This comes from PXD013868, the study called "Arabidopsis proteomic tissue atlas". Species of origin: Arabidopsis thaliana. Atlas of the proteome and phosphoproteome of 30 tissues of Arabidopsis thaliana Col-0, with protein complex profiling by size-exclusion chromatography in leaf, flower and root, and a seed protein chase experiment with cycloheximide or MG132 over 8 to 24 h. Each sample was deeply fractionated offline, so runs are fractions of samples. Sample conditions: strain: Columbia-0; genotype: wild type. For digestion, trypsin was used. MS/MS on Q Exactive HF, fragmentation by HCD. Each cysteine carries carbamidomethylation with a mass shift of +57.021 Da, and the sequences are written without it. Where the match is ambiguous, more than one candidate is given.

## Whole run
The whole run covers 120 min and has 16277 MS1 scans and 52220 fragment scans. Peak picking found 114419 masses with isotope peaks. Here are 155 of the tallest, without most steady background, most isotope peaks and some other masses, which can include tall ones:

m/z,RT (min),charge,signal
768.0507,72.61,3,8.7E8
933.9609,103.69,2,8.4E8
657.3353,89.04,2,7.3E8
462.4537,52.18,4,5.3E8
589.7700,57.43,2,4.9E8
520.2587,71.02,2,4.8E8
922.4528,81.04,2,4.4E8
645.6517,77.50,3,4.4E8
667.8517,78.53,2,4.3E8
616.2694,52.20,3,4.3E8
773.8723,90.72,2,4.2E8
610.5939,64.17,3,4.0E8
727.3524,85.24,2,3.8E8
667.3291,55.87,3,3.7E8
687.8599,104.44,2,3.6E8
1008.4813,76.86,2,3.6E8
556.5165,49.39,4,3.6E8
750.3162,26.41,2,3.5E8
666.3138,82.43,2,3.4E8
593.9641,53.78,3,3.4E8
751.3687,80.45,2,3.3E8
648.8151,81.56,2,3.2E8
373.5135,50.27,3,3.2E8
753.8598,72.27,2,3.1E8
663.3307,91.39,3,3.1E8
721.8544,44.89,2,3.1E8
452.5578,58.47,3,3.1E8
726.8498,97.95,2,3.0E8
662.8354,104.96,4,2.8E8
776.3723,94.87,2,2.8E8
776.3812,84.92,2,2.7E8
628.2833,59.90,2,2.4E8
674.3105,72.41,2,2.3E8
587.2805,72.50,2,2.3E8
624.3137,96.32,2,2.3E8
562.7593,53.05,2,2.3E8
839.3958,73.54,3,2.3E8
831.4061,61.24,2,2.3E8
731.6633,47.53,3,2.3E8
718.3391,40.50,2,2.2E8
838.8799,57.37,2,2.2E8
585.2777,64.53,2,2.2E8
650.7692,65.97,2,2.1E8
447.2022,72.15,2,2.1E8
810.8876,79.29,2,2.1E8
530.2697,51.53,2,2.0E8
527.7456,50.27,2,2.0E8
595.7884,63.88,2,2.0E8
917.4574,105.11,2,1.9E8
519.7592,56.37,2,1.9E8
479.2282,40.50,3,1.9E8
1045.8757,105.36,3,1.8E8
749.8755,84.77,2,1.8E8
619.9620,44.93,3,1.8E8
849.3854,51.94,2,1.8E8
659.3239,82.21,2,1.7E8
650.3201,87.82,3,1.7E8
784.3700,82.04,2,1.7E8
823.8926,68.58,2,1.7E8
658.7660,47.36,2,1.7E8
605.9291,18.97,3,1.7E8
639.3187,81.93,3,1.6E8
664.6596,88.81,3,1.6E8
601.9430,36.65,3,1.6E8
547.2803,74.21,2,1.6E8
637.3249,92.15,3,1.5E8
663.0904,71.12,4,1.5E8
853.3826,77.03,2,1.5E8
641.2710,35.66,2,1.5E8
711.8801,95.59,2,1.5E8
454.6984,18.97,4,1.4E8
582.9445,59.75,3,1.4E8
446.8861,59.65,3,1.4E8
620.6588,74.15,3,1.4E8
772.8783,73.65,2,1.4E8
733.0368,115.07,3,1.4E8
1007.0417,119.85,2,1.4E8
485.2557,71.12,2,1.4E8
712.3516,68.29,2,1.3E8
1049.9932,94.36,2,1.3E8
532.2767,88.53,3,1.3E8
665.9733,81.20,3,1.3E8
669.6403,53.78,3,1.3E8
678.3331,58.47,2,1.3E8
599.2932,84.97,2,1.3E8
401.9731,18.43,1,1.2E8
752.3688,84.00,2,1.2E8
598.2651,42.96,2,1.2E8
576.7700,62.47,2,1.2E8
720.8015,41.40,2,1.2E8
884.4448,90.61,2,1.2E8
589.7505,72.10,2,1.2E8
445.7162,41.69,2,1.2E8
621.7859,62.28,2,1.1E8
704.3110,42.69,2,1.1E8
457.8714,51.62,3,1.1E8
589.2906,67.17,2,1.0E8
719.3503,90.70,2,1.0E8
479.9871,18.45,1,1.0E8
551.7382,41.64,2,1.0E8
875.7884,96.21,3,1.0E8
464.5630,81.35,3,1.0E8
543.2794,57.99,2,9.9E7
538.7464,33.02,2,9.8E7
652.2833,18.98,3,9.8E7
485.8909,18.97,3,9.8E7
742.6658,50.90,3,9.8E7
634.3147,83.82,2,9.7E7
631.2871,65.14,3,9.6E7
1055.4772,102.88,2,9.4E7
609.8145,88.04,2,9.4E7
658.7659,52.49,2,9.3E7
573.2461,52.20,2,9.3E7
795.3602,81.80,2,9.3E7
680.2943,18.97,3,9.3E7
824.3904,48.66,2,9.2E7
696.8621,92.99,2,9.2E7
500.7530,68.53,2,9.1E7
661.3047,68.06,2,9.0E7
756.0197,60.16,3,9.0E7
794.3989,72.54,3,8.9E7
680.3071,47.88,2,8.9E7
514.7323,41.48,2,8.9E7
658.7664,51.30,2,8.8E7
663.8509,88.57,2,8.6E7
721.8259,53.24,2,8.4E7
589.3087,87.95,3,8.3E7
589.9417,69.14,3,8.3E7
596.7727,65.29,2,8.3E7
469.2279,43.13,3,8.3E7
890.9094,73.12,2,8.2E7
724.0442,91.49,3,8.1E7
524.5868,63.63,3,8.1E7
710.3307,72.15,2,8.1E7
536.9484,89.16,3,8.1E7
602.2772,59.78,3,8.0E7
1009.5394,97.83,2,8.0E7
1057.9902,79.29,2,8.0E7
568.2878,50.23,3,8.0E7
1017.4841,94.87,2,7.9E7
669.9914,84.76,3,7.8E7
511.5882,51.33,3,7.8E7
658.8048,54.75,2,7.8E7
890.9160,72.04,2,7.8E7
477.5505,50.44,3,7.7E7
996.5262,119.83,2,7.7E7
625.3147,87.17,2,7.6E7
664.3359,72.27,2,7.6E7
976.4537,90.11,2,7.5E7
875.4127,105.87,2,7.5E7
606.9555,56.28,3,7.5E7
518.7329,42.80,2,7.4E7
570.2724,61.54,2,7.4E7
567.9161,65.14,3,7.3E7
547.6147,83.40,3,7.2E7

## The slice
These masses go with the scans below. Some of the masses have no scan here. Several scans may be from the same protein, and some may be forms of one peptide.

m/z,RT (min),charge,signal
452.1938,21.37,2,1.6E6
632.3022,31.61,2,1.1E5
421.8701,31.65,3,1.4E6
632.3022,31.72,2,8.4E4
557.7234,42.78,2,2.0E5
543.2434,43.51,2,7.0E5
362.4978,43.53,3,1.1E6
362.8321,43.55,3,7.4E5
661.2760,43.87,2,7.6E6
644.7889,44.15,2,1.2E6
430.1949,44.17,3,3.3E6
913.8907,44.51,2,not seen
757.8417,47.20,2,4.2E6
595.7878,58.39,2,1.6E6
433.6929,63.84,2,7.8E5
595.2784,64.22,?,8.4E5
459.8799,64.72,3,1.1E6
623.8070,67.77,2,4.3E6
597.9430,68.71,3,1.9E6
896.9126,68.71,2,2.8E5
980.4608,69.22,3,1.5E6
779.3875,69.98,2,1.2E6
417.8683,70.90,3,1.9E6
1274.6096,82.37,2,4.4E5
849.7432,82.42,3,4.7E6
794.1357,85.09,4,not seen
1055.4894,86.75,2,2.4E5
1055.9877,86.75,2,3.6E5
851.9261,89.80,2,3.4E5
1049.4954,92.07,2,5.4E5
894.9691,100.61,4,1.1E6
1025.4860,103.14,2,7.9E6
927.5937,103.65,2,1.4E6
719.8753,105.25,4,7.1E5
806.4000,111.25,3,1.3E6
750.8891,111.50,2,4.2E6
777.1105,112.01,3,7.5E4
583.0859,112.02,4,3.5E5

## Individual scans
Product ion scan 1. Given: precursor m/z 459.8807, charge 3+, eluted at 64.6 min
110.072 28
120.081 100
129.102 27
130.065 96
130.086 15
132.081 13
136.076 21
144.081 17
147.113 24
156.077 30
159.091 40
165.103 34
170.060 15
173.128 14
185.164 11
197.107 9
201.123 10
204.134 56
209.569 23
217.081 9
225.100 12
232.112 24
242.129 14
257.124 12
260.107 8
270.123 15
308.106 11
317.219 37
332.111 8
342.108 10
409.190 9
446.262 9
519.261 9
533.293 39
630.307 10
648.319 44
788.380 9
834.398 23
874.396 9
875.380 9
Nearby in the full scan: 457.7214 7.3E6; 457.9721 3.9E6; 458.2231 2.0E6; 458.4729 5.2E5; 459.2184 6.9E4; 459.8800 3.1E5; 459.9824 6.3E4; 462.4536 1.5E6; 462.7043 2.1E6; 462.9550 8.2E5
Top hit: EDCRQGANEAVK via the M+1 peak 0.80
Identified fragments: y1-H2O at 129.102, y1-NH3 at 130.086, y1 at 147.113, a2 at 217.081, y3 at 317.219, y4 at 446.262

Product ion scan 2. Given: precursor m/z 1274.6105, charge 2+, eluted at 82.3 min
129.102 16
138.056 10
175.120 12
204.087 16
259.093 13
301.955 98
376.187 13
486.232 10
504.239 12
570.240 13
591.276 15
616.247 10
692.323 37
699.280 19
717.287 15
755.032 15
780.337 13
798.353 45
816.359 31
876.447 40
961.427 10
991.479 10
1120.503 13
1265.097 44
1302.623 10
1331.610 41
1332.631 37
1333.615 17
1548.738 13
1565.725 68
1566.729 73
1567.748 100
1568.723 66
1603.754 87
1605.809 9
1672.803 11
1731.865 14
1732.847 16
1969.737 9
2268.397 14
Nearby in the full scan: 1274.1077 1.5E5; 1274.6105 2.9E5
Top hit: EVEEETVKPCLIEDALTSQNDK via the M+1 peak 0.99
Source protein: Protein SWEETIE (SWEETIE, F4HRS2)
Identified fragments: y1-H2O at 129.102, y3 at 376.187, y4-H2O at 486.232, y4 at 504.239, y5 at 591.276, b5 at 616.247, y6 at 692.323, b6-H2O at 699.280, b6 at 717.287, b7-H2O at 798.353, b7 at 816.359, y8 at 876.447, y9 at 991.479, y10 at 1120.503, parent-H2O++ at 1265.097, y14 at 1603.754, y15 at 1731.865

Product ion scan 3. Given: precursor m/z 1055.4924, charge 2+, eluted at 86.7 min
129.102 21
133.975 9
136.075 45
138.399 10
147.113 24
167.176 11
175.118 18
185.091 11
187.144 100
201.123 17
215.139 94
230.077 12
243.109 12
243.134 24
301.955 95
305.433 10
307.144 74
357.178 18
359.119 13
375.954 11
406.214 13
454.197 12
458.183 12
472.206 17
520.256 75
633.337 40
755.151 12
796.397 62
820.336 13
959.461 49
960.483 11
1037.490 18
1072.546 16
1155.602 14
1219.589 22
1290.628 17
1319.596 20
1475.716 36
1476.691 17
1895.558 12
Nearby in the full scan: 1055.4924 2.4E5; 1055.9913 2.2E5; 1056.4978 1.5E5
Top hit: LGADDYGQAM[Oxidation]LYYLNVCK 0.90
Source protein: Fructokinase-like 2, chloroplastic (FLN2, F4I0K2)
Identified fragments: y1-H2O at 129.102, imm. Y at 136.075, y1 at 147.113, y2 at 307.144, b4 at 357.178, internal GADD at 359.119, y3 at 406.214, b5-H2O at 454.197, b5 at 472.206, y4 at 520.256, y5 at 633.337, y6 at 796.397, b8 at 820.336, y7 at 959.461, y8 at 1072.546, y9 at 1219.589, y10 at 1290.628, y12 at 1475.716

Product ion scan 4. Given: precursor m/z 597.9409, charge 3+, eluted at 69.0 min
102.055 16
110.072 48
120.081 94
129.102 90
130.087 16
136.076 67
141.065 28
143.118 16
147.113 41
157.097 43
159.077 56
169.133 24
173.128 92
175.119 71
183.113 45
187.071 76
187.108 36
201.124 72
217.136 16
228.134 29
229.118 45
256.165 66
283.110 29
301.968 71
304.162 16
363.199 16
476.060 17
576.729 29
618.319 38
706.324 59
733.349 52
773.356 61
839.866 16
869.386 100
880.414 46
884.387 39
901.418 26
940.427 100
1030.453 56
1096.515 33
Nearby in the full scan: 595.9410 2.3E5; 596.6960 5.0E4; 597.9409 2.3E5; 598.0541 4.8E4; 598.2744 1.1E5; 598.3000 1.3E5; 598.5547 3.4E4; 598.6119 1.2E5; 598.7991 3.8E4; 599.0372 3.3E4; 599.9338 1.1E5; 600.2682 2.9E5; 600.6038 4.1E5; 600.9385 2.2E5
Top hit: LSADDFIEQGTHDTSR 0.90
Source protein: Camphor resistance CrcB family protein (FEX, Q8RYE2)
Identified fragments: imm. E at 102.055, imm. H at 110.072, imm. F at 120.081, a2 at 173.128, y1 at 175.119, b2-H2O at 183.113, b2 at 201.124, y3 at 363.199, y7 at 773.356, y15++ at 839.866, y8-NH3 at 884.387, y8 at 901.418, y9 at 1030.453

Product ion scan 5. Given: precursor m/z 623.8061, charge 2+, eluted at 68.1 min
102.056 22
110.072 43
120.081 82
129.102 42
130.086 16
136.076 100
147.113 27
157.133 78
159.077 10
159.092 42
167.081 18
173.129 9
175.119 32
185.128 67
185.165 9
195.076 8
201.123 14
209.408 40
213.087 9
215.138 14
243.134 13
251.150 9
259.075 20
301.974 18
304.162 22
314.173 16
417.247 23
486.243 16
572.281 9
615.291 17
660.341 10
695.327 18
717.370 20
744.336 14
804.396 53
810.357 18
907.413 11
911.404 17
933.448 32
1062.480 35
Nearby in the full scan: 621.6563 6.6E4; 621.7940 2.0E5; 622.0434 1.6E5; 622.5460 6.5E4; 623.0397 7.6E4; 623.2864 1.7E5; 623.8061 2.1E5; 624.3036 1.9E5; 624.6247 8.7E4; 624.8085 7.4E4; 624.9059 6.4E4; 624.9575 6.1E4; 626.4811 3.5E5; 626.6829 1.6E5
Top hit: ALEESGGWLER 0.99
Source protein: Xyloglucan glycosyltransferase 4 (CSLC4, Q9LJP4) (or a close relative)
Identified fragments: imm. E at 102.056, a2 at 157.133, imm. W at 159.092, y1 at 175.119, b2 at 185.128, internal LE-CO at 215.138, internal LE at 243.134, y2 at 304.162, b3 at 314.173, y3 at 417.247, parent-NH3++ at 615.291, y5 at 660.341, y6 at 717.370, y7 at 804.396, y8 at 933.448, y9 at 1062.480

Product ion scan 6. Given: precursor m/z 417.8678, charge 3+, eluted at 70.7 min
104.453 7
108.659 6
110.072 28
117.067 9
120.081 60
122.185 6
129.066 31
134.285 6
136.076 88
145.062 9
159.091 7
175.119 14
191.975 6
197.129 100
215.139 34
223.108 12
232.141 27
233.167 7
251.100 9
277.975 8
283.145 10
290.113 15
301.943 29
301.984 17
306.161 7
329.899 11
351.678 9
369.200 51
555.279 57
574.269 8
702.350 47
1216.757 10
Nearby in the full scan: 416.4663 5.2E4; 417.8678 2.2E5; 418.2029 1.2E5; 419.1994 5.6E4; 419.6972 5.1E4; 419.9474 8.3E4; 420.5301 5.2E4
Top hit: EIGSYFWHGR 0.90
Source protein: Mannosyl-oligosaccharide glucosidase GCS1 (GCS1, F4HTM3)
Identified fragments: imm. H at 110.072, internal GS-CO at 117.067, imm. F at 120.081, imm. Y at 136.076, internal GS at 145.062, imm. W at 159.091, y1 at 175.119, a2 at 215.139, y2 at 232.141, y5++ at 351.678, y3 at 369.200, y4 at 555.279, y5 at 702.350

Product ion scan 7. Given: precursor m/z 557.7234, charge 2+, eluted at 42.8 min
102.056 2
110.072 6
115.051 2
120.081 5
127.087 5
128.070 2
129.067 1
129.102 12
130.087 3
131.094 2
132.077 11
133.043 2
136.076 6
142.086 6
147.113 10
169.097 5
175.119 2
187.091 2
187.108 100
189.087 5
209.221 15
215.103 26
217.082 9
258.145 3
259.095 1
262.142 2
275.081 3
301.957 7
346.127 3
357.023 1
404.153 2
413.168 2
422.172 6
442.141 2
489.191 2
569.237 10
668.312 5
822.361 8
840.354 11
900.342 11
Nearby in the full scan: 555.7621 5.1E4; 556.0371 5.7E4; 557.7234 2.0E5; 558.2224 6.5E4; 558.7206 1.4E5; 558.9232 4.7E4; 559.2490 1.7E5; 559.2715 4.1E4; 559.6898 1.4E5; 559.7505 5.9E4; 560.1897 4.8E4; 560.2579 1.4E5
Top hit: NCGDVFCDK 0.90
Source protein: Protein FREE1 (FREE1, Q9ASS2)
Identified fragments: imm. F at 120.081, y1-H2O at 129.102, y1-NH3 at 130.087, imm. C(cam) at 133.043, y1 at 147.113, y2 at 262.142, b2 at 275.081, y3 at 422.172, y4 at 569.237, y5 at 668.312, y7 at 840.354

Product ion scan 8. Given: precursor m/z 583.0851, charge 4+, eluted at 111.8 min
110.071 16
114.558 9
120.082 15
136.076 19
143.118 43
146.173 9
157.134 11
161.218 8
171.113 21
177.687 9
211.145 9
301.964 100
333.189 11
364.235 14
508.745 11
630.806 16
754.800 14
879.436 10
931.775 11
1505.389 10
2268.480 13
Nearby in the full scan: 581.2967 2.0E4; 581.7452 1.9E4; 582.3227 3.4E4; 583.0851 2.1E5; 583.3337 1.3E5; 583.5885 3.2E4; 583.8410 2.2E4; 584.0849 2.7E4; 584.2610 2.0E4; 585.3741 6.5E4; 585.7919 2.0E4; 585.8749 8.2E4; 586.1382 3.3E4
Top hit: VALVLHLIPLPFHDNAFVASR 0.90
Source protein: T20H2.2 protein (T20H2.2, Q9LNU5)
Identified fragments: imm. H at 110.071, imm. F at 120.082, a2 at 143.118, b2 at 171.113, y3 at 333.189, internal LHL at 364.235, y9++ at 508.745, y11++ at 630.806, y8 at 879.436

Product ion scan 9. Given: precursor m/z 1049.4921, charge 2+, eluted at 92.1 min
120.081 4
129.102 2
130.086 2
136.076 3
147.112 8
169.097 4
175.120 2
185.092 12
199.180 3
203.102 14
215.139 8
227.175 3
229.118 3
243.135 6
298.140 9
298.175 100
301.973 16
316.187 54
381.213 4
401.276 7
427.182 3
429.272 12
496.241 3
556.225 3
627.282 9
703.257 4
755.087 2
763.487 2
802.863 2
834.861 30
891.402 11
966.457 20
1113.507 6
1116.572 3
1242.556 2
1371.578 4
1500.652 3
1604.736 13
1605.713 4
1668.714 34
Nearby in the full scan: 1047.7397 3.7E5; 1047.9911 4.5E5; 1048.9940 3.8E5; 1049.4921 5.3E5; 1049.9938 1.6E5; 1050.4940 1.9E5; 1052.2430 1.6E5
Top hit: TTILPAEEEM[Oxidation]PEIMDSFK via the M+1 peak 0.90
Identified fragments: imm. F at 120.081, y1-H2O at 129.102, y1-NH3 at 130.086, y1 at 147.112, internal PA at 169.097, b2-H2O at 185.092, internal IL-CO at 199.180, b2 at 203.102, internal TI at 215.139, internal IL at 227.175, internal EI at 243.135, internal PAE at 298.140, b3-H2O at 298.175, b3 at 316.187, y3 at 381.213, a4 at 401.276, internal PAEE at 427.182, b4 at 429.272, y4 at 496.241, internal PAEEE at 556.225, y5 at 627.282, internal PAEEEM[Oxidation] at 703.257, y14-CH4SO++ at 802.863, y14++ at 834.861, y15++ at 891.402, y8 at 966.457, y9 at 1113.507, y10 at 1242.556, y11 at 1371.578, y14 at 1668.714

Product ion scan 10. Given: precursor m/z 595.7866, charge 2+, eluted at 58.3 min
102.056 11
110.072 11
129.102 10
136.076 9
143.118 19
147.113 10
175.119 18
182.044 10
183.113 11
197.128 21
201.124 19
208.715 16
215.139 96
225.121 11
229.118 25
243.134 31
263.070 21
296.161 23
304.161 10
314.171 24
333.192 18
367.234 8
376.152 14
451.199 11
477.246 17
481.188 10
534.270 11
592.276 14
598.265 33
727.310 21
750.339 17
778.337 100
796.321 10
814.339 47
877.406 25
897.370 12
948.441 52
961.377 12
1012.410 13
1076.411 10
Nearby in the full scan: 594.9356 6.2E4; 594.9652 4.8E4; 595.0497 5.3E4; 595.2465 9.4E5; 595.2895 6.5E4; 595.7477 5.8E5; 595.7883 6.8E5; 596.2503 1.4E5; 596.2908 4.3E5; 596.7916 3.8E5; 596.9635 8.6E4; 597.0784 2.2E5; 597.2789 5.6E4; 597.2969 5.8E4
Top hit: EIAVGEDGSWK 0.99
Source protein: Isopentenyl phosphate kinase (IPK, Q8H1F7)
Identified fragments: a1 at 102.056, y1-H2O at 129.102, y1 at 147.113, a2 at 215.139, b2-H2O at 225.121, b2 at 243.134, b3-H2O at 296.161, b3 at 314.171, y2 at 333.192, y4 at 477.246, y5 at 592.276, y7 at 778.337, y8 at 877.406, y9 at 948.441

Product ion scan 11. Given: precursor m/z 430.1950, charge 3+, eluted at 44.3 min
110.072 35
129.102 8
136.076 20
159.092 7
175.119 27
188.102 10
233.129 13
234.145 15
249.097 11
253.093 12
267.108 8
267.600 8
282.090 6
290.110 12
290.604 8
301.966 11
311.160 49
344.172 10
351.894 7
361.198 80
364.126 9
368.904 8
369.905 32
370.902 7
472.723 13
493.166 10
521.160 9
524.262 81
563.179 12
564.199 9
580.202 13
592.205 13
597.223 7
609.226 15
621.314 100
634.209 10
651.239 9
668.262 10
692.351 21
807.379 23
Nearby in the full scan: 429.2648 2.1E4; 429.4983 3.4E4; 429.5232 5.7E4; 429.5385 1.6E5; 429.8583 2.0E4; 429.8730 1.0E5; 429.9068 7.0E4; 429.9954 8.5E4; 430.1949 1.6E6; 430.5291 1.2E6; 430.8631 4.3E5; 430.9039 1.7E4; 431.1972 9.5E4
Top hit: NTEHDAPYWR 0.99
Source protein: Mannosyl-oligosaccharide glucosidase GCS1 (GCS1, F4HTM3)
Identified fragments: imm. H at 110.072, imm. Y at 136.076, imm. W at 159.092, y1 at 175.119, a2 at 188.102, internal EH-H2O at 249.097, internal HD at 253.093, internal EH at 267.108, b5-H2O++ at 290.110, b5-NH3++ at 290.604, y4++ at 311.160, y2-NH3 at 344.172, y2 at 361.198, y7++ at 472.723, y3 at 524.262, b5-NH3 at 580.202, b5 at 597.223, y4 at 621.314, b6-NH3 at 651.239, b6 at 668.262, y5 at 692.351, y6 at 807.379

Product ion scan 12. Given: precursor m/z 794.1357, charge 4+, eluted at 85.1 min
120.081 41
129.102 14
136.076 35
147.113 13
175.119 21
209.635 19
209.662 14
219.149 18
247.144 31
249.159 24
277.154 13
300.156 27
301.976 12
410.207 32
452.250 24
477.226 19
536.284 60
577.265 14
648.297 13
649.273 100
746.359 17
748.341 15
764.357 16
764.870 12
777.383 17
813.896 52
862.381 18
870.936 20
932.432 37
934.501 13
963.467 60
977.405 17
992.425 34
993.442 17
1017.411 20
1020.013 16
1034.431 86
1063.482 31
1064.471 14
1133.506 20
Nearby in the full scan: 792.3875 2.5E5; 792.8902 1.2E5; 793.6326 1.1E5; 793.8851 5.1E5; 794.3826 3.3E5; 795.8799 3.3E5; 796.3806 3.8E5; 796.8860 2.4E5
Top hit: VEHGIPEDDPRNPAVIADLVGDNVGDCAAR via the M+2 peak 0.90
Source protein: Pyrophosphate-energized membrane proton pump 3 (AVPL2, Q9FWR2)
Identified fragments: y1 at 175.119, internal IAD at 300.156, y4 at 477.226, b5 at 536.284, y6 at 649.273, y7 at 748.341, b14++ at 764.357, b15++ at 813.896, y8 at 862.381, b18++ at 963.467, y9 at 977.405, b9 at 992.425, y10-NH3 at 1017.411, b19++ at 1020.013, y10 at 1034.431, y11 at 1133.506

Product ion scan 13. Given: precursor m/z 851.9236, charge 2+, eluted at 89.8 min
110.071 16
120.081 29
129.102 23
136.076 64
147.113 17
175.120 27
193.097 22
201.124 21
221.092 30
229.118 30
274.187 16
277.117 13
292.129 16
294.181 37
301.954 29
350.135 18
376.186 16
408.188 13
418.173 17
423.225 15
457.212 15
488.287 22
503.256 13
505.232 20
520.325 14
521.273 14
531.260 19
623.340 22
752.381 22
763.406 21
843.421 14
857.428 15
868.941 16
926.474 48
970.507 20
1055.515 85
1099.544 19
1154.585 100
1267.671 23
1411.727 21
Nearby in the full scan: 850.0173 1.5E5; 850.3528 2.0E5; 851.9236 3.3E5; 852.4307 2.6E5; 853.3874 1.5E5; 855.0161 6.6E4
Top hit: GYAGSIVEYQDFVVR 0.99
Source protein: Vacuolar protein sorting-associated protein 26A (VPS26A, Q9FJD0)
Identified fragments: imm. F at 120.081, imm. Y at 136.076, y1 at 175.120, a2 at 193.097, internal SI at 201.124, b2 at 221.092, internal VE at 229.118, y2 at 274.187, b3 at 292.129, b5-H2O at 418.173, y4 at 520.325, b6-H2O at 531.260, y6 at 763.406, parent-NH3++ at 843.421, y7 at 926.474, y8 at 1055.515, y9 at 1154.585, y10 at 1267.671, y12 at 1411.727

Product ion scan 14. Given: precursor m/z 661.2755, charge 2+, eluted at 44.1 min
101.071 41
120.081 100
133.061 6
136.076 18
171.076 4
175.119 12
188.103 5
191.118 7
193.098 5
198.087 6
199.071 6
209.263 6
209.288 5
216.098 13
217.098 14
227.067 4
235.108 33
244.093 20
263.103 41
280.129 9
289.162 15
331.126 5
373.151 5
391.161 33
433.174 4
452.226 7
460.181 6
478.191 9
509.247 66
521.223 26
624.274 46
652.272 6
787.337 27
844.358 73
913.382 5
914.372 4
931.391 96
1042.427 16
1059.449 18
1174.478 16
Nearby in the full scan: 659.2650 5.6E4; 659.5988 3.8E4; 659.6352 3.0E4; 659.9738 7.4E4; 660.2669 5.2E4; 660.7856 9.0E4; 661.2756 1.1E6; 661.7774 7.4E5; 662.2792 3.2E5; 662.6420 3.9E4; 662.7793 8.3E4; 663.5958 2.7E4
Top hit: FDQSGYDGYNR 0.99
Source protein: Protein FREE1 (FREE1, Q9ASS2)
Identified fragments: imm. Q at 101.071, imm. F at 120.081, imm. Y at 136.076, y1 at 175.119, internal QS-CO at 188.103, internal QS-H2O at 198.087, internal QS at 216.098, a2 at 235.108, internal DQ at 244.093, b2 at 263.103, y2 at 289.162, internal DQS at 331.126, b3-H2O at 373.151, b3 at 391.161, y3 at 452.226, b4-H2O at 460.181, b4 at 478.191, y4 at 509.247, y9-H2O++ at 521.223, y5 at 624.274, parent-H2O++ at 652.272, y6 at 787.337, y7 at 844.358, y8-H2O at 913.382, y8-NH3 at 914.372, y8 at 931.391, y9-NH3 at 1042.427, y9 at 1059.449, y10 at 1174.478

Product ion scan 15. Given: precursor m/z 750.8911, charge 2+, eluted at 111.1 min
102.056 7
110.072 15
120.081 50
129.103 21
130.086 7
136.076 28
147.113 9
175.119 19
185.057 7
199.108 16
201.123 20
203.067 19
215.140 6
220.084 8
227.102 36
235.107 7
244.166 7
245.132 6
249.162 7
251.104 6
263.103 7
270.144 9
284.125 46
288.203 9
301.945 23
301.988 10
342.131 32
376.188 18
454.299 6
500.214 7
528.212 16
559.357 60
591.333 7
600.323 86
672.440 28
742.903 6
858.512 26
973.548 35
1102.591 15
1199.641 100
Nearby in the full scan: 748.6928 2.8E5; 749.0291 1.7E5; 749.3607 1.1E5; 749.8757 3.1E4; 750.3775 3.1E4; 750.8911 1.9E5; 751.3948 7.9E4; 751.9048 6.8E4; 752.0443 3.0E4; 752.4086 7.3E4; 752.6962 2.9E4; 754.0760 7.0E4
Top hit: DSVPEDWLGTIIR 0.99
Source protein: Isopentenyl phosphate kinase (IPK, Q8H1F7)
Identified fragments: imm. E at 102.056, y1 at 175.119, b2-H2O at 185.057, internal PE-CO at 199.108, b2 at 203.067, internal TI at 215.140, internal PE at 227.102, b3-H2O at 284.125, y2 at 288.203, internal PED at 342.131, internal PEDW at 528.212, y5 at 559.357, y10++ at 600.323, y6 at 672.440, y7 at 858.512, y8 at 973.548, y9 at 1102.591, y10 at 1199.641

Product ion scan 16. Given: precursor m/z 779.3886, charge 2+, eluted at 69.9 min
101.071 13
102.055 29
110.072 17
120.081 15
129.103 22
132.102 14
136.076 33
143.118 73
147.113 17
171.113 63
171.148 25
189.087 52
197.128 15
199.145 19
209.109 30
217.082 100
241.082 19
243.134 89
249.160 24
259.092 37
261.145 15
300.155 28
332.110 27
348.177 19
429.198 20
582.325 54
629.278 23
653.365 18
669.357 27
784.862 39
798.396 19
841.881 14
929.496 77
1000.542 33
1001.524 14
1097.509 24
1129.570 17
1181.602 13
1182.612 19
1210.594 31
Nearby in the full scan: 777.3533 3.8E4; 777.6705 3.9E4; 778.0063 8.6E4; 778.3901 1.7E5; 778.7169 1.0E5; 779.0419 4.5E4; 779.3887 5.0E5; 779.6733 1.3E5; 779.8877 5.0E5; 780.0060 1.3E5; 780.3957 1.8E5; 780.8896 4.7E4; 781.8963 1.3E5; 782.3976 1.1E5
Top hit: GLEEEAPKENISEL 0.99
Source protein: RNA polymerase II C-terminal domain phosphatase-like 2 (CPL2, Q5YDB5)
Identified fragments: imm. E at 102.055, y1 at 132.102, a2 at 143.118, b2 at 171.113, internal SE-CO at 189.087, internal SE at 217.082, internal EE-H2O at 241.082, y2-H2O at 243.134, internal EE at 259.092, y2 at 261.145, b3 at 300.155, y3 at 348.177, b4 at 429.198, internal PKENI at 582.325, b6 at 629.278, internal PKENIS at 669.357, y8 at 929.496, b10 at 1097.509, y10 at 1129.570, b11 at 1210.594

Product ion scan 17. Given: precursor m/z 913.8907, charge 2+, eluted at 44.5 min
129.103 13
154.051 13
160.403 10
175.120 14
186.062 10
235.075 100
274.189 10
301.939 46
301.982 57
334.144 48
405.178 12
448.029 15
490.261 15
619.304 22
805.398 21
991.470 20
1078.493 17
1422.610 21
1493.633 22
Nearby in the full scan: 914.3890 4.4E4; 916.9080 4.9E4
Top hit: SM[Oxidation]VADNDSGESVESEVR 0.99
Source protein: Probable prolyl 4-hydroxylase 7 (P4H7, Q8L970)
Identified fragments: y1 at 175.120, b2 at 235.075, y2 at 274.189, b3 at 334.144, b4 at 405.178, y4 at 490.261, y5 at 619.304, y7 at 805.398, y9 at 991.470, y10 at 1078.493, y13 at 1422.610, y14 at 1493.633

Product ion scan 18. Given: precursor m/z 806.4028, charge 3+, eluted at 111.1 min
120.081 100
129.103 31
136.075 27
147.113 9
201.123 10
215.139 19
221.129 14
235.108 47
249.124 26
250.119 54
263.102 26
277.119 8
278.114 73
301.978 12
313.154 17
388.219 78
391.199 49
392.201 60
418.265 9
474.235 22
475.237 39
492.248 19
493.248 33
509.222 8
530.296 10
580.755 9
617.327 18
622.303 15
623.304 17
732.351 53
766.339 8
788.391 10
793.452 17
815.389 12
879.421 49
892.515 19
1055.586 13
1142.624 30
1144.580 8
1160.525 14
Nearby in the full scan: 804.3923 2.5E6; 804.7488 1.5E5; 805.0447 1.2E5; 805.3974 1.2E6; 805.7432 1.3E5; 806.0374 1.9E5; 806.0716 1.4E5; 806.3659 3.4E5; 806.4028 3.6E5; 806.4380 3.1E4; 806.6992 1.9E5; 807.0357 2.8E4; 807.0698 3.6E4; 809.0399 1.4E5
Top hit: KAGESDNLEDTISYVDIFSLAK via the M+2 peak 0.90
Source protein: Dihydroneopterin aldolase 1 (FOLB1, Q9SF23)
Identified fragments: b3-H2O++ at 120.081, y1-H2O at 129.103, imm. Y at 136.075, y1 at 147.113, y2-NH3 at 201.123, y7-H2O++ at 388.219, y4 at 418.265, b11++ at 580.755, y7 at 793.452, b8 at 815.389, y8 at 892.515, y9 at 1055.586, y10 at 1142.624, b11 at 1160.525

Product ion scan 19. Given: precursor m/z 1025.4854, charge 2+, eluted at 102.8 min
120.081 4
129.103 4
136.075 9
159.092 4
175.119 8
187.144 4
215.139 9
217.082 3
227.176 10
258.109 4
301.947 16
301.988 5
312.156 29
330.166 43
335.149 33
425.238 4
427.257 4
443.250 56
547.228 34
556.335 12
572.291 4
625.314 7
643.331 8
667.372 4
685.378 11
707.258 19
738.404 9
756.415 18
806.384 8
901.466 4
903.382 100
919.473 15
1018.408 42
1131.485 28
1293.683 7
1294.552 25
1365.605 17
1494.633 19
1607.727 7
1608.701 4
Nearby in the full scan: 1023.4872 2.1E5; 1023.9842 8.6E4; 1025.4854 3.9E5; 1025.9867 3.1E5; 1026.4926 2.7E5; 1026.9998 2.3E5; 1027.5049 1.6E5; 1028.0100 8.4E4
Top hit: DTILIEAYIDPVCPDCR 0.99
Source protein: T20H2.2 protein (T20H2.2, Q9LNU5)
Identified fragments: imm. Y at 136.075, y1 at 175.119, internal TI-CO at 187.144, internal TI at 215.139, b2 at 217.082, internal IL at 227.176, b3-H2O at 312.156, b3 at 330.166, y2 at 335.149, b4-H2O at 425.238, internal LIEA at 427.257, b4 at 443.250, y4 at 547.228, b5 at 556.335, b6-H2O at 667.372, b6 at 685.378, y5 at 707.258, b7-H2O at 738.404, b7 at 756.415, b8-H2O at 901.466, y7 at 903.382, b8 at 919.473, y8 at 1018.408, y9 at 1131.485, y10 at 1294.552, y11 at 1365.605, y12 at 1494.633, y13 at 1607.727

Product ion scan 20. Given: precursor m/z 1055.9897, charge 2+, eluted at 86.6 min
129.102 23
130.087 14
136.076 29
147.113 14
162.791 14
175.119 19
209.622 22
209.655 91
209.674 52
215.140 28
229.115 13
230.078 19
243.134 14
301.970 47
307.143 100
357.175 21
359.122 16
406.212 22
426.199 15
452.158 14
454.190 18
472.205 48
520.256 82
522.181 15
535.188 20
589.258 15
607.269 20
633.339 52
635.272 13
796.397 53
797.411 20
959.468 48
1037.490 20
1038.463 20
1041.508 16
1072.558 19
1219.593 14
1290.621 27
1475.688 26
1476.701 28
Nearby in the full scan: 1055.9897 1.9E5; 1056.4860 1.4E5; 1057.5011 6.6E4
Top hit: LGADDYGQAM[Oxidation]LYYLNVCK via the M+1 peak 0.99
Source protein: Fructokinase-like 2, chloroplastic (FLN2, F4I0K2)
Identified fragments: y1-H2O at 129.102, y1-NH3 at 130.087, imm. Y at 136.076, y1 at 147.113, y2 at 307.143, b4 at 357.175, internal GADD at 359.122, y3 at 406.212, b5-H2O at 454.190, b5 at 472.205, y4 at 520.256, a6 at 607.269, y5 at 633.339, b6 at 635.272, y6 at 796.397, y7 at 959.468, y8 at 1072.558, y9 at 1219.593, y10 at 1290.621, y12 at 1475.688, y12 iso1 at 1476.701

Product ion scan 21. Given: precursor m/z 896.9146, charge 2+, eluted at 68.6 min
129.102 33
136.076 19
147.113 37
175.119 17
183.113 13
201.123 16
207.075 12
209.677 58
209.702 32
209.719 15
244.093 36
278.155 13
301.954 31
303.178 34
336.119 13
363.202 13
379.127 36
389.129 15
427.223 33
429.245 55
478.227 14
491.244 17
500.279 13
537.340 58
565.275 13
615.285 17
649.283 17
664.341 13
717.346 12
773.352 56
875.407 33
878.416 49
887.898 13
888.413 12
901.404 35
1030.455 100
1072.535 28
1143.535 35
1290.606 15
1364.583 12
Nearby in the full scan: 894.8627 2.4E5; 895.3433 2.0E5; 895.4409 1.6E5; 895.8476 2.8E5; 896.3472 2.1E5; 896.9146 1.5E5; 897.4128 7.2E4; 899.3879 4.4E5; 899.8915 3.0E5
Top hit: LSADDFIEQGTHDTSR via the M+1 peak 0.99
Source protein: Camphor resistance CrcB family protein (FEX, Q8RYE2)
Identified fragments: y1 at 175.119, b2-H2O at 183.113, b2 at 201.123, y3 at 363.202, internal SADD at 389.129, y4 at 478.227, y5 at 615.285, b6 at 649.283, y7 at 773.352, parent-NH3++ at 887.898, y8 at 901.404, y9 at 1030.455, y10 at 1143.535, y11 at 1290.606

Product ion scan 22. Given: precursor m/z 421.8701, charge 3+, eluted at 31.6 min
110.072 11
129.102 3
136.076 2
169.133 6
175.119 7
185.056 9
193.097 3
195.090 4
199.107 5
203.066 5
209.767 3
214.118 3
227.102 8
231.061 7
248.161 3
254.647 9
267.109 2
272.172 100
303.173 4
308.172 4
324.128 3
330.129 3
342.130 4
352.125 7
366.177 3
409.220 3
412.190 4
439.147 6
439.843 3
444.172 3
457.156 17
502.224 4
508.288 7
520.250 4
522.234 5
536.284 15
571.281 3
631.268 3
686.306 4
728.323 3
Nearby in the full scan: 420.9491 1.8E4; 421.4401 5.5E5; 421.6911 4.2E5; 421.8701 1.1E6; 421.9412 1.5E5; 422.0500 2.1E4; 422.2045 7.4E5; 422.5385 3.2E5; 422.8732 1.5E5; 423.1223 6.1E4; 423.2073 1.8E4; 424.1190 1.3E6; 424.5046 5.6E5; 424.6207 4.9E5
Top hit: VEHGIPEDDPR 0.99
Source protein: Pyrophosphate-energized membrane proton pump 3 (AVPL2, Q9FWR2)
Identified fragments: imm. H at 110.072, y1 at 175.119, internal PE-CO at 199.107, internal PE at 227.102, internal EH at 267.109, y2 at 272.172, internal HGI at 308.172, internal EHG at 324.128, internal PED at 342.130, b3 at 366.177, internal PEDD at 457.156, y4 at 502.224, a5 at 508.288, b5 at 536.284, y5 at 631.268, y6 at 728.323
Probable co-eluting peptide: DDVNPVGYHDGEHTK, 4+, precursor 421.44. Ions: b2 at 231.061, y2 at 248.161, b3 at 330.129, b4 at 444.172, y5 at 571.281, y6 at 686.306

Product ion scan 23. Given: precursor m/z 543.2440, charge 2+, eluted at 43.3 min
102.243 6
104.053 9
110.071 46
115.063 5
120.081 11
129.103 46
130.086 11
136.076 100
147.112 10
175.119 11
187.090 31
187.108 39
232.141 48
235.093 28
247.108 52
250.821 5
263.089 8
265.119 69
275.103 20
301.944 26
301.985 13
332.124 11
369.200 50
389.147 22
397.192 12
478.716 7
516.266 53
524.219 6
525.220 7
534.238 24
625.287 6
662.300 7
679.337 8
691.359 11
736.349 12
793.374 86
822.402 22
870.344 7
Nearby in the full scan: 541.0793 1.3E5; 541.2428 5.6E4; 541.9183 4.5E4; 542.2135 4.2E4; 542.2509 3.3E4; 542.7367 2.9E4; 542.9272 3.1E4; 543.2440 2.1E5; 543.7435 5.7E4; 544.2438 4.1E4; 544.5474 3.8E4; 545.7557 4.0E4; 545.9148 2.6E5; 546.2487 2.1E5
Top hit: EYGGYFHGR 0.99
Source protein: Oleosin family protein (At3g18570, Q9LII2)
Identified fragments: imm. H at 110.071, imm. F at 120.081, imm. Y at 136.076, y1 at 175.119, y2 at 232.141, a2 at 265.119, b2-H2O at 275.103, b3-H2O at 332.124, y3 at 369.200, b4-H2O at 389.147, y7++ at 397.192, y8++ at 478.716, y4 at 516.266, parent-H2O++ at 534.238, y5-NH3 at 662.300, y5 at 679.337, y6 at 736.349, y7 at 793.374

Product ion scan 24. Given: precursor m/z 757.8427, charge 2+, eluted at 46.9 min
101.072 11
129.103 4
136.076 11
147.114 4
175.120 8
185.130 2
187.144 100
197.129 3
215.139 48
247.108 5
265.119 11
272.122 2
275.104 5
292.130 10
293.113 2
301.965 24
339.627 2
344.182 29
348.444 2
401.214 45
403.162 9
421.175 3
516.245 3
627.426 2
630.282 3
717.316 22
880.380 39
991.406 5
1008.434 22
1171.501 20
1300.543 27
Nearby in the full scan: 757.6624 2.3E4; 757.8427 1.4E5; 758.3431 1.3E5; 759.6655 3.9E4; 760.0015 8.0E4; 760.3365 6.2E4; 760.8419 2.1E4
Top hit: TIEYQYSNDPER 0.99
Source protein: MLO-like protein 2 (MLO2, Q9SXB6)
Identified fragments: imm. Q at 101.072, imm. Y at 136.076, y1 at 175.120, a2 at 187.144, b2-H2O at 197.129, b2 at 215.139, internal EY-CO at 265.119, internal EY-H2O at 275.104, internal YQ at 292.130, internal EY at 293.113, b3 at 344.182, y3 at 401.214, internal EYQ-H2O at 403.162, internal EYQ at 421.175, y4 at 516.245, y5 at 630.282, y6 at 717.316, y7 at 880.380, y8-NH3 at 991.406, y8 at 1008.434, y9 at 1171.501, y10 at 1300.543

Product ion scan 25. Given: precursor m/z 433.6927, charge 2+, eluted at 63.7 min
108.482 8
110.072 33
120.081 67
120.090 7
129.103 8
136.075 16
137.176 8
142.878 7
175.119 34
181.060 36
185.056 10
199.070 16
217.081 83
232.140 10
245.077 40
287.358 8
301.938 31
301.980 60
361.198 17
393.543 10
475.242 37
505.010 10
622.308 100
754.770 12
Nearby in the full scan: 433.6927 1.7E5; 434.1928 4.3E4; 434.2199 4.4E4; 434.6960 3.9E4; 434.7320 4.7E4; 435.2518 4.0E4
Top hit: unidentified

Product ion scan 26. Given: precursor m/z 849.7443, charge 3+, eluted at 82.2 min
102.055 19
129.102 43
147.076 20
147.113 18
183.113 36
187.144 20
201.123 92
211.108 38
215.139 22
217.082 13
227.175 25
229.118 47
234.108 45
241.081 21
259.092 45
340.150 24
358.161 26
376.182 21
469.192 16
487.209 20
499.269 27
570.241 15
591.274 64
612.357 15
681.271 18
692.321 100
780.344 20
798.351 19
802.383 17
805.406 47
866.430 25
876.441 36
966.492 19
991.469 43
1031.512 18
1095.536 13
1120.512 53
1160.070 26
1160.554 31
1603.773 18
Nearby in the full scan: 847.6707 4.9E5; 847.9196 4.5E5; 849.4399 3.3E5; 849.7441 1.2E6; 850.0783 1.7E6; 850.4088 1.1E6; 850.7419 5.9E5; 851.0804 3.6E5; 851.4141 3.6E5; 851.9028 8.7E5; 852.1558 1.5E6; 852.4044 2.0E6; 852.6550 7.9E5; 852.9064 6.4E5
Top hit: EVEEETVKPCLIEDALTSQNDK 0.99
Source protein: Protein SWEETIE (SWEETIE, F4HRS2)
Identified fragments: a1 at 102.055, y1-H2O at 129.102, y1 at 147.113, internal LT-CO at 187.144, a2 at 201.123, b2-H2O at 211.108, internal LT at 215.139, internal LI at 227.175, b2 at 229.118, internal EE-H2O at 241.081, internal EE at 259.092, b3-H2O at 340.150, b3 at 358.161, y3 at 376.182, b4-H2O at 469.192, b4 at 487.209, internal KPCL at 499.269, y5 at 591.274, y6 at 692.321, b7-H2O at 798.351, y14++ at 802.383, y7 at 805.406, y15++ at 866.430, y8 at 876.441, y17++ at 966.492, y9 at 991.469, y19++ at 1095.536, y10 at 1120.512, y14 at 1603.773

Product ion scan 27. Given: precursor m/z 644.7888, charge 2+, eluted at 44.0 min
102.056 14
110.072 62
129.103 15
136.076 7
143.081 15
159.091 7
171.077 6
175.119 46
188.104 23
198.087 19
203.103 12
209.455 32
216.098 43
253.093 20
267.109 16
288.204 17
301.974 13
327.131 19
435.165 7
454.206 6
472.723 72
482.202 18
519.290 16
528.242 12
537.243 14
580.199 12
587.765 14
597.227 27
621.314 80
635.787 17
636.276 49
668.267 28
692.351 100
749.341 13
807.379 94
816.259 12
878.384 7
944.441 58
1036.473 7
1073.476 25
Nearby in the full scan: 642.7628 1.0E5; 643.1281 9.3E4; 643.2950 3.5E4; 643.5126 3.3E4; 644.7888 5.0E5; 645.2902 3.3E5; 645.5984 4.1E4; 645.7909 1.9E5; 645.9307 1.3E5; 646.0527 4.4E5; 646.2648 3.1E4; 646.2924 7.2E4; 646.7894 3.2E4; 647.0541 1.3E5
Same neutral mass as scan 11, in a different charge state and at about the same time. Recurring here: that scan's b5, b6, y1, y4, y5, y6 and y7++.
Top hit: NTEHDAPYWR 0.99
Source protein: Mannosyl-oligosaccharide glucosidase GCS1 (GCS1, F4HTM3)
Identified fragments: imm. E at 102.056, imm. H at 110.072, imm. Y at 136.076, imm. W at 159.091, y1 at 175.119, a2 at 188.104, b2-H2O at 198.087, b2 at 216.098, internal HD at 253.093, internal EH at 267.109, b3-H2O at 327.131, a4 at 454.206, y7++ at 472.723, b4 at 482.202, y8-H2O++ at 528.242, y8++ at 537.243, b5-NH3 at 580.199, y9++ at 587.765, b5 at 597.227, y4 at 621.314, parent-H2O++ at 635.787, parent-NH3++ at 636.276, b6 at 668.267, y5 at 692.351, y6 at 807.379, y7 at 944.441, y8 at 1073.476

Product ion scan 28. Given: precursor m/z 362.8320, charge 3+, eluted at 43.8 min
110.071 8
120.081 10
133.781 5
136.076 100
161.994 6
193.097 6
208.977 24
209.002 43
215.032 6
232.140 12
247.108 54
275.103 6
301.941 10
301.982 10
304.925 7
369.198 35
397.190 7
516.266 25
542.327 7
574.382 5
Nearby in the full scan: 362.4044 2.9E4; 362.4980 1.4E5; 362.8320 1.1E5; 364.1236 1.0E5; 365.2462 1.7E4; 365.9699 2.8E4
Top hit: EYGGYFHGR via the M+1 peak 0.99
Source protein: Oleosin family protein (At3g18570, Q9LII2)
Identified fragments: imm. H at 110.071, imm. F at 120.081, imm. Y at 136.076, y2 at 232.140, b2-H2O at 275.103, y3 at 369.198, y7++ at 397.190, y4 at 516.266

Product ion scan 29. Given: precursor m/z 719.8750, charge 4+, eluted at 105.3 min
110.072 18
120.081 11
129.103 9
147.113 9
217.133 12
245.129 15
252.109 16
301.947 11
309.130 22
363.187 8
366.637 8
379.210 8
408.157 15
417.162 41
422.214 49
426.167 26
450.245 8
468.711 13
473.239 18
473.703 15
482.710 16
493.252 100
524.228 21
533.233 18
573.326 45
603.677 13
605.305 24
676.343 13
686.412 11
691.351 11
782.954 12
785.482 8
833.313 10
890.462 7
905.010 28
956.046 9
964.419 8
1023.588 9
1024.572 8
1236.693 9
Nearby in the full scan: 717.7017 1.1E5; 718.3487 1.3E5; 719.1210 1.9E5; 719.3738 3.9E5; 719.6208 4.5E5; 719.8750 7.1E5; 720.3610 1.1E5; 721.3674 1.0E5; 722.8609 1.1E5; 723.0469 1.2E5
Top hit: HDEHSGSTLTPFLDISITHVIPLSEK via the M+3 peak 0.90
Source protein: Uncharacterized protein (C24_LOCUS13339, A0A5S9XE43)
Identified fragments: imm. H at 110.072, imm. F at 120.081, y1-H2O at 129.103, y1 at 147.113, internal PF-CO at 217.133, internal PF at 245.129, y3 at 363.187, b7-H2O++ at 366.637, b8-H2O++ at 417.162, b8++ at 426.167, internal PFLD at 473.239, b9-H2O++ at 473.703, b9++ at 482.710, b10-H2O++ at 524.228, b10++ at 533.233, y5 at 573.326, y16+++ at 603.677, y6 at 686.412, y14++ at 782.954, y7 at 785.482, b8-H2O at 833.313, y16++ at 905.010, b9 at 964.419, y9 at 1023.588

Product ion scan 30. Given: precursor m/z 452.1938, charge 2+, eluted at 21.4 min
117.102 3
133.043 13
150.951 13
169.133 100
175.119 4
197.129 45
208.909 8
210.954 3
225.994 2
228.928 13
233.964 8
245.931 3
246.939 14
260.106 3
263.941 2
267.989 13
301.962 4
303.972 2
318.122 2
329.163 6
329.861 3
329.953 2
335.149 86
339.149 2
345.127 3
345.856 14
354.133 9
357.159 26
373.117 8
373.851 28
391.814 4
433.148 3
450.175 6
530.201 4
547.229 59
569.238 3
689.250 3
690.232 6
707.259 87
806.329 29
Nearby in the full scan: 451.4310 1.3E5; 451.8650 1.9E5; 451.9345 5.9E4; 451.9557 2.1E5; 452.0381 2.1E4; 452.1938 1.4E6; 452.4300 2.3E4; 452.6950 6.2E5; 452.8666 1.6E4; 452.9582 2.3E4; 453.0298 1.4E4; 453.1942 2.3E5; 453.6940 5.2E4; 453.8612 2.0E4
Relative to scan 19, this peptide measures about 1146.58 Da lighter. The peaks in common include that scan's y1, y2, y4 and y5.
Top hit: PVCPDCR 0.99
Source protein: T20H2.2 protein (T20H2.2, Q9LNU5)
Identified fragments: imm. C(cam) at 133.043, a2 at 169.133, y1 at 175.119, b2 at 197.129, internal VC at 260.106, y2-NH3 at 318.122, a3 at 329.163, y2 at 335.149, b3-H2O at 339.149, y5-H2O++ at 345.127, y5++ at 354.133, b3 at 357.159, internal CPD at 373.117, y3-NH3 at 433.148, y3 at 450.175, y4-NH3 at 530.201, y4 at 547.229, b5 at 569.238, y5-H2O at 689.250, y5-NH3 at 690.232, y5 at 707.259, y6 at 806.329

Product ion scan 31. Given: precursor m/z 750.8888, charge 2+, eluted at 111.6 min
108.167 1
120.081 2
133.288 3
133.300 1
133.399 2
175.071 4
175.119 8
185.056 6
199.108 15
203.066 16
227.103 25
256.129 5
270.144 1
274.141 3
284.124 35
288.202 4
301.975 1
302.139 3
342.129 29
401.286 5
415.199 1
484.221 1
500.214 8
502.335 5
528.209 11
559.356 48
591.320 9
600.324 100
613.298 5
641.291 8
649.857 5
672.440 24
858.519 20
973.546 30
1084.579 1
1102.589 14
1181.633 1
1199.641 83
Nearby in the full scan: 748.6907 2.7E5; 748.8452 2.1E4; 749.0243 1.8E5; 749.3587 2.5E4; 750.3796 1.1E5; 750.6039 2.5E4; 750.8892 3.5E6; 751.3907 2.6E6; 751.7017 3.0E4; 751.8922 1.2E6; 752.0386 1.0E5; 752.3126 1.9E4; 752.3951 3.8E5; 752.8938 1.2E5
The same precursor as scan 15. The peaks in common include that scan's y2, y5, y6, y7, y8, y9, y10 and y10++.
Top hit: DSVPEDWLGTIIR 0.99
Source protein: Isopentenyl phosphate kinase (IPK, Q8H1F7)
Identified fragments: a2 at 175.071, y1 at 175.119, b2-H2O at 185.056, internal PE-CO at 199.108, b2 at 203.066, internal PE at 227.103, a3 at 274.141, b3-H2O at 284.124, y2 at 288.202, internal PED at 342.129, y3 at 401.286, internal DWL at 415.199, y4 at 502.335, internal PEDW at 528.209, y5 at 559.356, y10-H2O++ at 591.320, y10++ at 600.324, internal PEDWL at 641.291, y11++ at 649.857, y6 at 672.440, y7 at 858.519, y8 at 973.546, y9-H2O at 1084.579, y9 at 1102.589, y10-H2O at 1181.633, y10 at 1199.641

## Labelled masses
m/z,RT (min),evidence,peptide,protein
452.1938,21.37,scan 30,PVCPDCR,T20H2.2
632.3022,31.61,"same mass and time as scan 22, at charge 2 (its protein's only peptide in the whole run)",VEHGIPEDDPR,AVPL2 (rests on one peptide)
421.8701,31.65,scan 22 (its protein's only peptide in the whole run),VEHGIPEDDPR,AVPL2 (rests on one peptide)
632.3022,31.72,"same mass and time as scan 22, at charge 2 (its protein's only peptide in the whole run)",VEHGIPEDDPR,AVPL2 (rests on one peptide)
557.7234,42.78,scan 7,NCGDVFCDK,FREE1
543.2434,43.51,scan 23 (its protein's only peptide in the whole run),EYGGYFHGR,Oleosin family protein (Q9LII2) (rests on one peptide)
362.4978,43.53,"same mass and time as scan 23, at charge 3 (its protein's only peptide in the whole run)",EYGGYFHGR,Oleosin family protein (Q9LII2) (rests on one peptide)
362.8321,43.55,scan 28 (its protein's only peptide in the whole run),EYGGYFHGR via the M+1 peak,Oleosin family protein (Q9LII2) (rests on one peptide)
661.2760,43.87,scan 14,FDQSGYDGYNR,FREE1
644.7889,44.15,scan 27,NTEHDAPYWR,GCS1
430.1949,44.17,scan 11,NTEHDAPYWR,GCS1
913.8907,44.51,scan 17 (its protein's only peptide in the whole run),SM[Oxidation]VADNDSGESVESEVR,P4H7 (rests on one peptide)
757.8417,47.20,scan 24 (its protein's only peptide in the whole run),TIEYQYSNDPER,MLO2 (rests on one peptide)
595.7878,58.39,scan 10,EIAVGEDGSWK,IPK
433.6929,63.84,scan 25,unknown,-
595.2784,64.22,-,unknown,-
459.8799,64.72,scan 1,EDCRQGANEAVK via the M+1 peak (uncertain),-
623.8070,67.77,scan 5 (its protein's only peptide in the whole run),ALEESGGWLER,CSLC4 (or a close relative) (rests on one peptide)
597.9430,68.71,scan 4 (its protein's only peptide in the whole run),LSADDFIEQGTHDTSR,FEX (rests on one peptide)
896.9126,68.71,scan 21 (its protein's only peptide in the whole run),LSADDFIEQGTHDTSR via the M+1 peak,FEX (rests on one peptide)
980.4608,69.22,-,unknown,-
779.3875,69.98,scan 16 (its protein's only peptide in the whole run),GLEEEAPKENISEL,CPL2 (rests on one peptide)
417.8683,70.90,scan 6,EIGSYFWHGR,GCS1
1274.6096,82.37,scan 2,EVEEETVKPCLIEDALTSQNDK via the M+1 peak,SWEETIE
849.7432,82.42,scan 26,EVEEETVKPCLIEDALTSQNDK,SWEETIE
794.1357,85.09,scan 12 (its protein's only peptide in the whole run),VEHGIPEDDPRNPAVIADLVGDNVGDCAAR via the M+2 peak,AVPL2 (rests on one peptide)
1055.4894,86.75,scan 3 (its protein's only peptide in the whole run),LGADDYGQAM[Oxidation]LYYLNVCK,FLN2 (rests on one peptide)
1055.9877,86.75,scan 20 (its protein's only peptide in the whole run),LGADDYGQAM[Oxidation]LYYLNVCK via the M+1 peak,FLN2 (rests on one peptide)
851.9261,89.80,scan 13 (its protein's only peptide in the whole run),GYAGSIVEYQDFVVR,VPS26A (rests on one peptide)
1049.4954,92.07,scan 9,TTILPAEEEM[Oxidation]PEIMDSFK via the M+1 peak,-
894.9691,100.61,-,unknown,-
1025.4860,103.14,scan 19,DTILIEAYIDPVCPDCR,T20H2.2
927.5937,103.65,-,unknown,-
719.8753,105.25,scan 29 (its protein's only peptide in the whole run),HDEHSGSTLTPFLDISITHVIPLSEK via the M+3 peak,Uncharacterized protein (A0A5S9XE43) (rests on one peptide)
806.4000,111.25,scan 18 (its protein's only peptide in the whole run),KAGESDNLEDTISYVDIFSLAK via the M+2 peak,FOLB1 (rests on one peptide)
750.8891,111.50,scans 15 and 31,DSVPEDWLGTIIR,IPK
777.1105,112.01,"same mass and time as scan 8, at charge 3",VALVLHLIPLPFHDNAFVASR,T20H2.2
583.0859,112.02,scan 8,VALVLHLIPLPFHDNAFVASR,T20H2.2

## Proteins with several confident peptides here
- Scans 6, 11 and 27: 2 peptides of Mannosyl-oligosaccharide glucosidase GCS1 (GCS1, F4HTM3). These scans cover residues 559-568 and 754-763 of its 852 residues.
- Scans 7 and 14: 2 peptides of Protein FREE1 (FREE1, Q9ASS2). These scans cover residues 205-215 and 479-487 of its 601 residues.
- Scans 8, 19 and 30: 3 peptides of T20H2.2 protein (T20H2.2, Q9LNU5). These scans cover residues 41-57 and 74-94 of its 538 residues.
- Scans 10, 15 and 31: 2 peptides of Isopentenyl phosphate kinase (IPK, Q8H1F7). These scans cover residues 244-254 and 317-329 of its 332 residues.
- Scans 12 and 22: 2 peptides of Pyrophosphate-energized membrane proton pump 3 (AVPL2, Q9FWR2). These scans cover residues 285-314 of its 802 residues.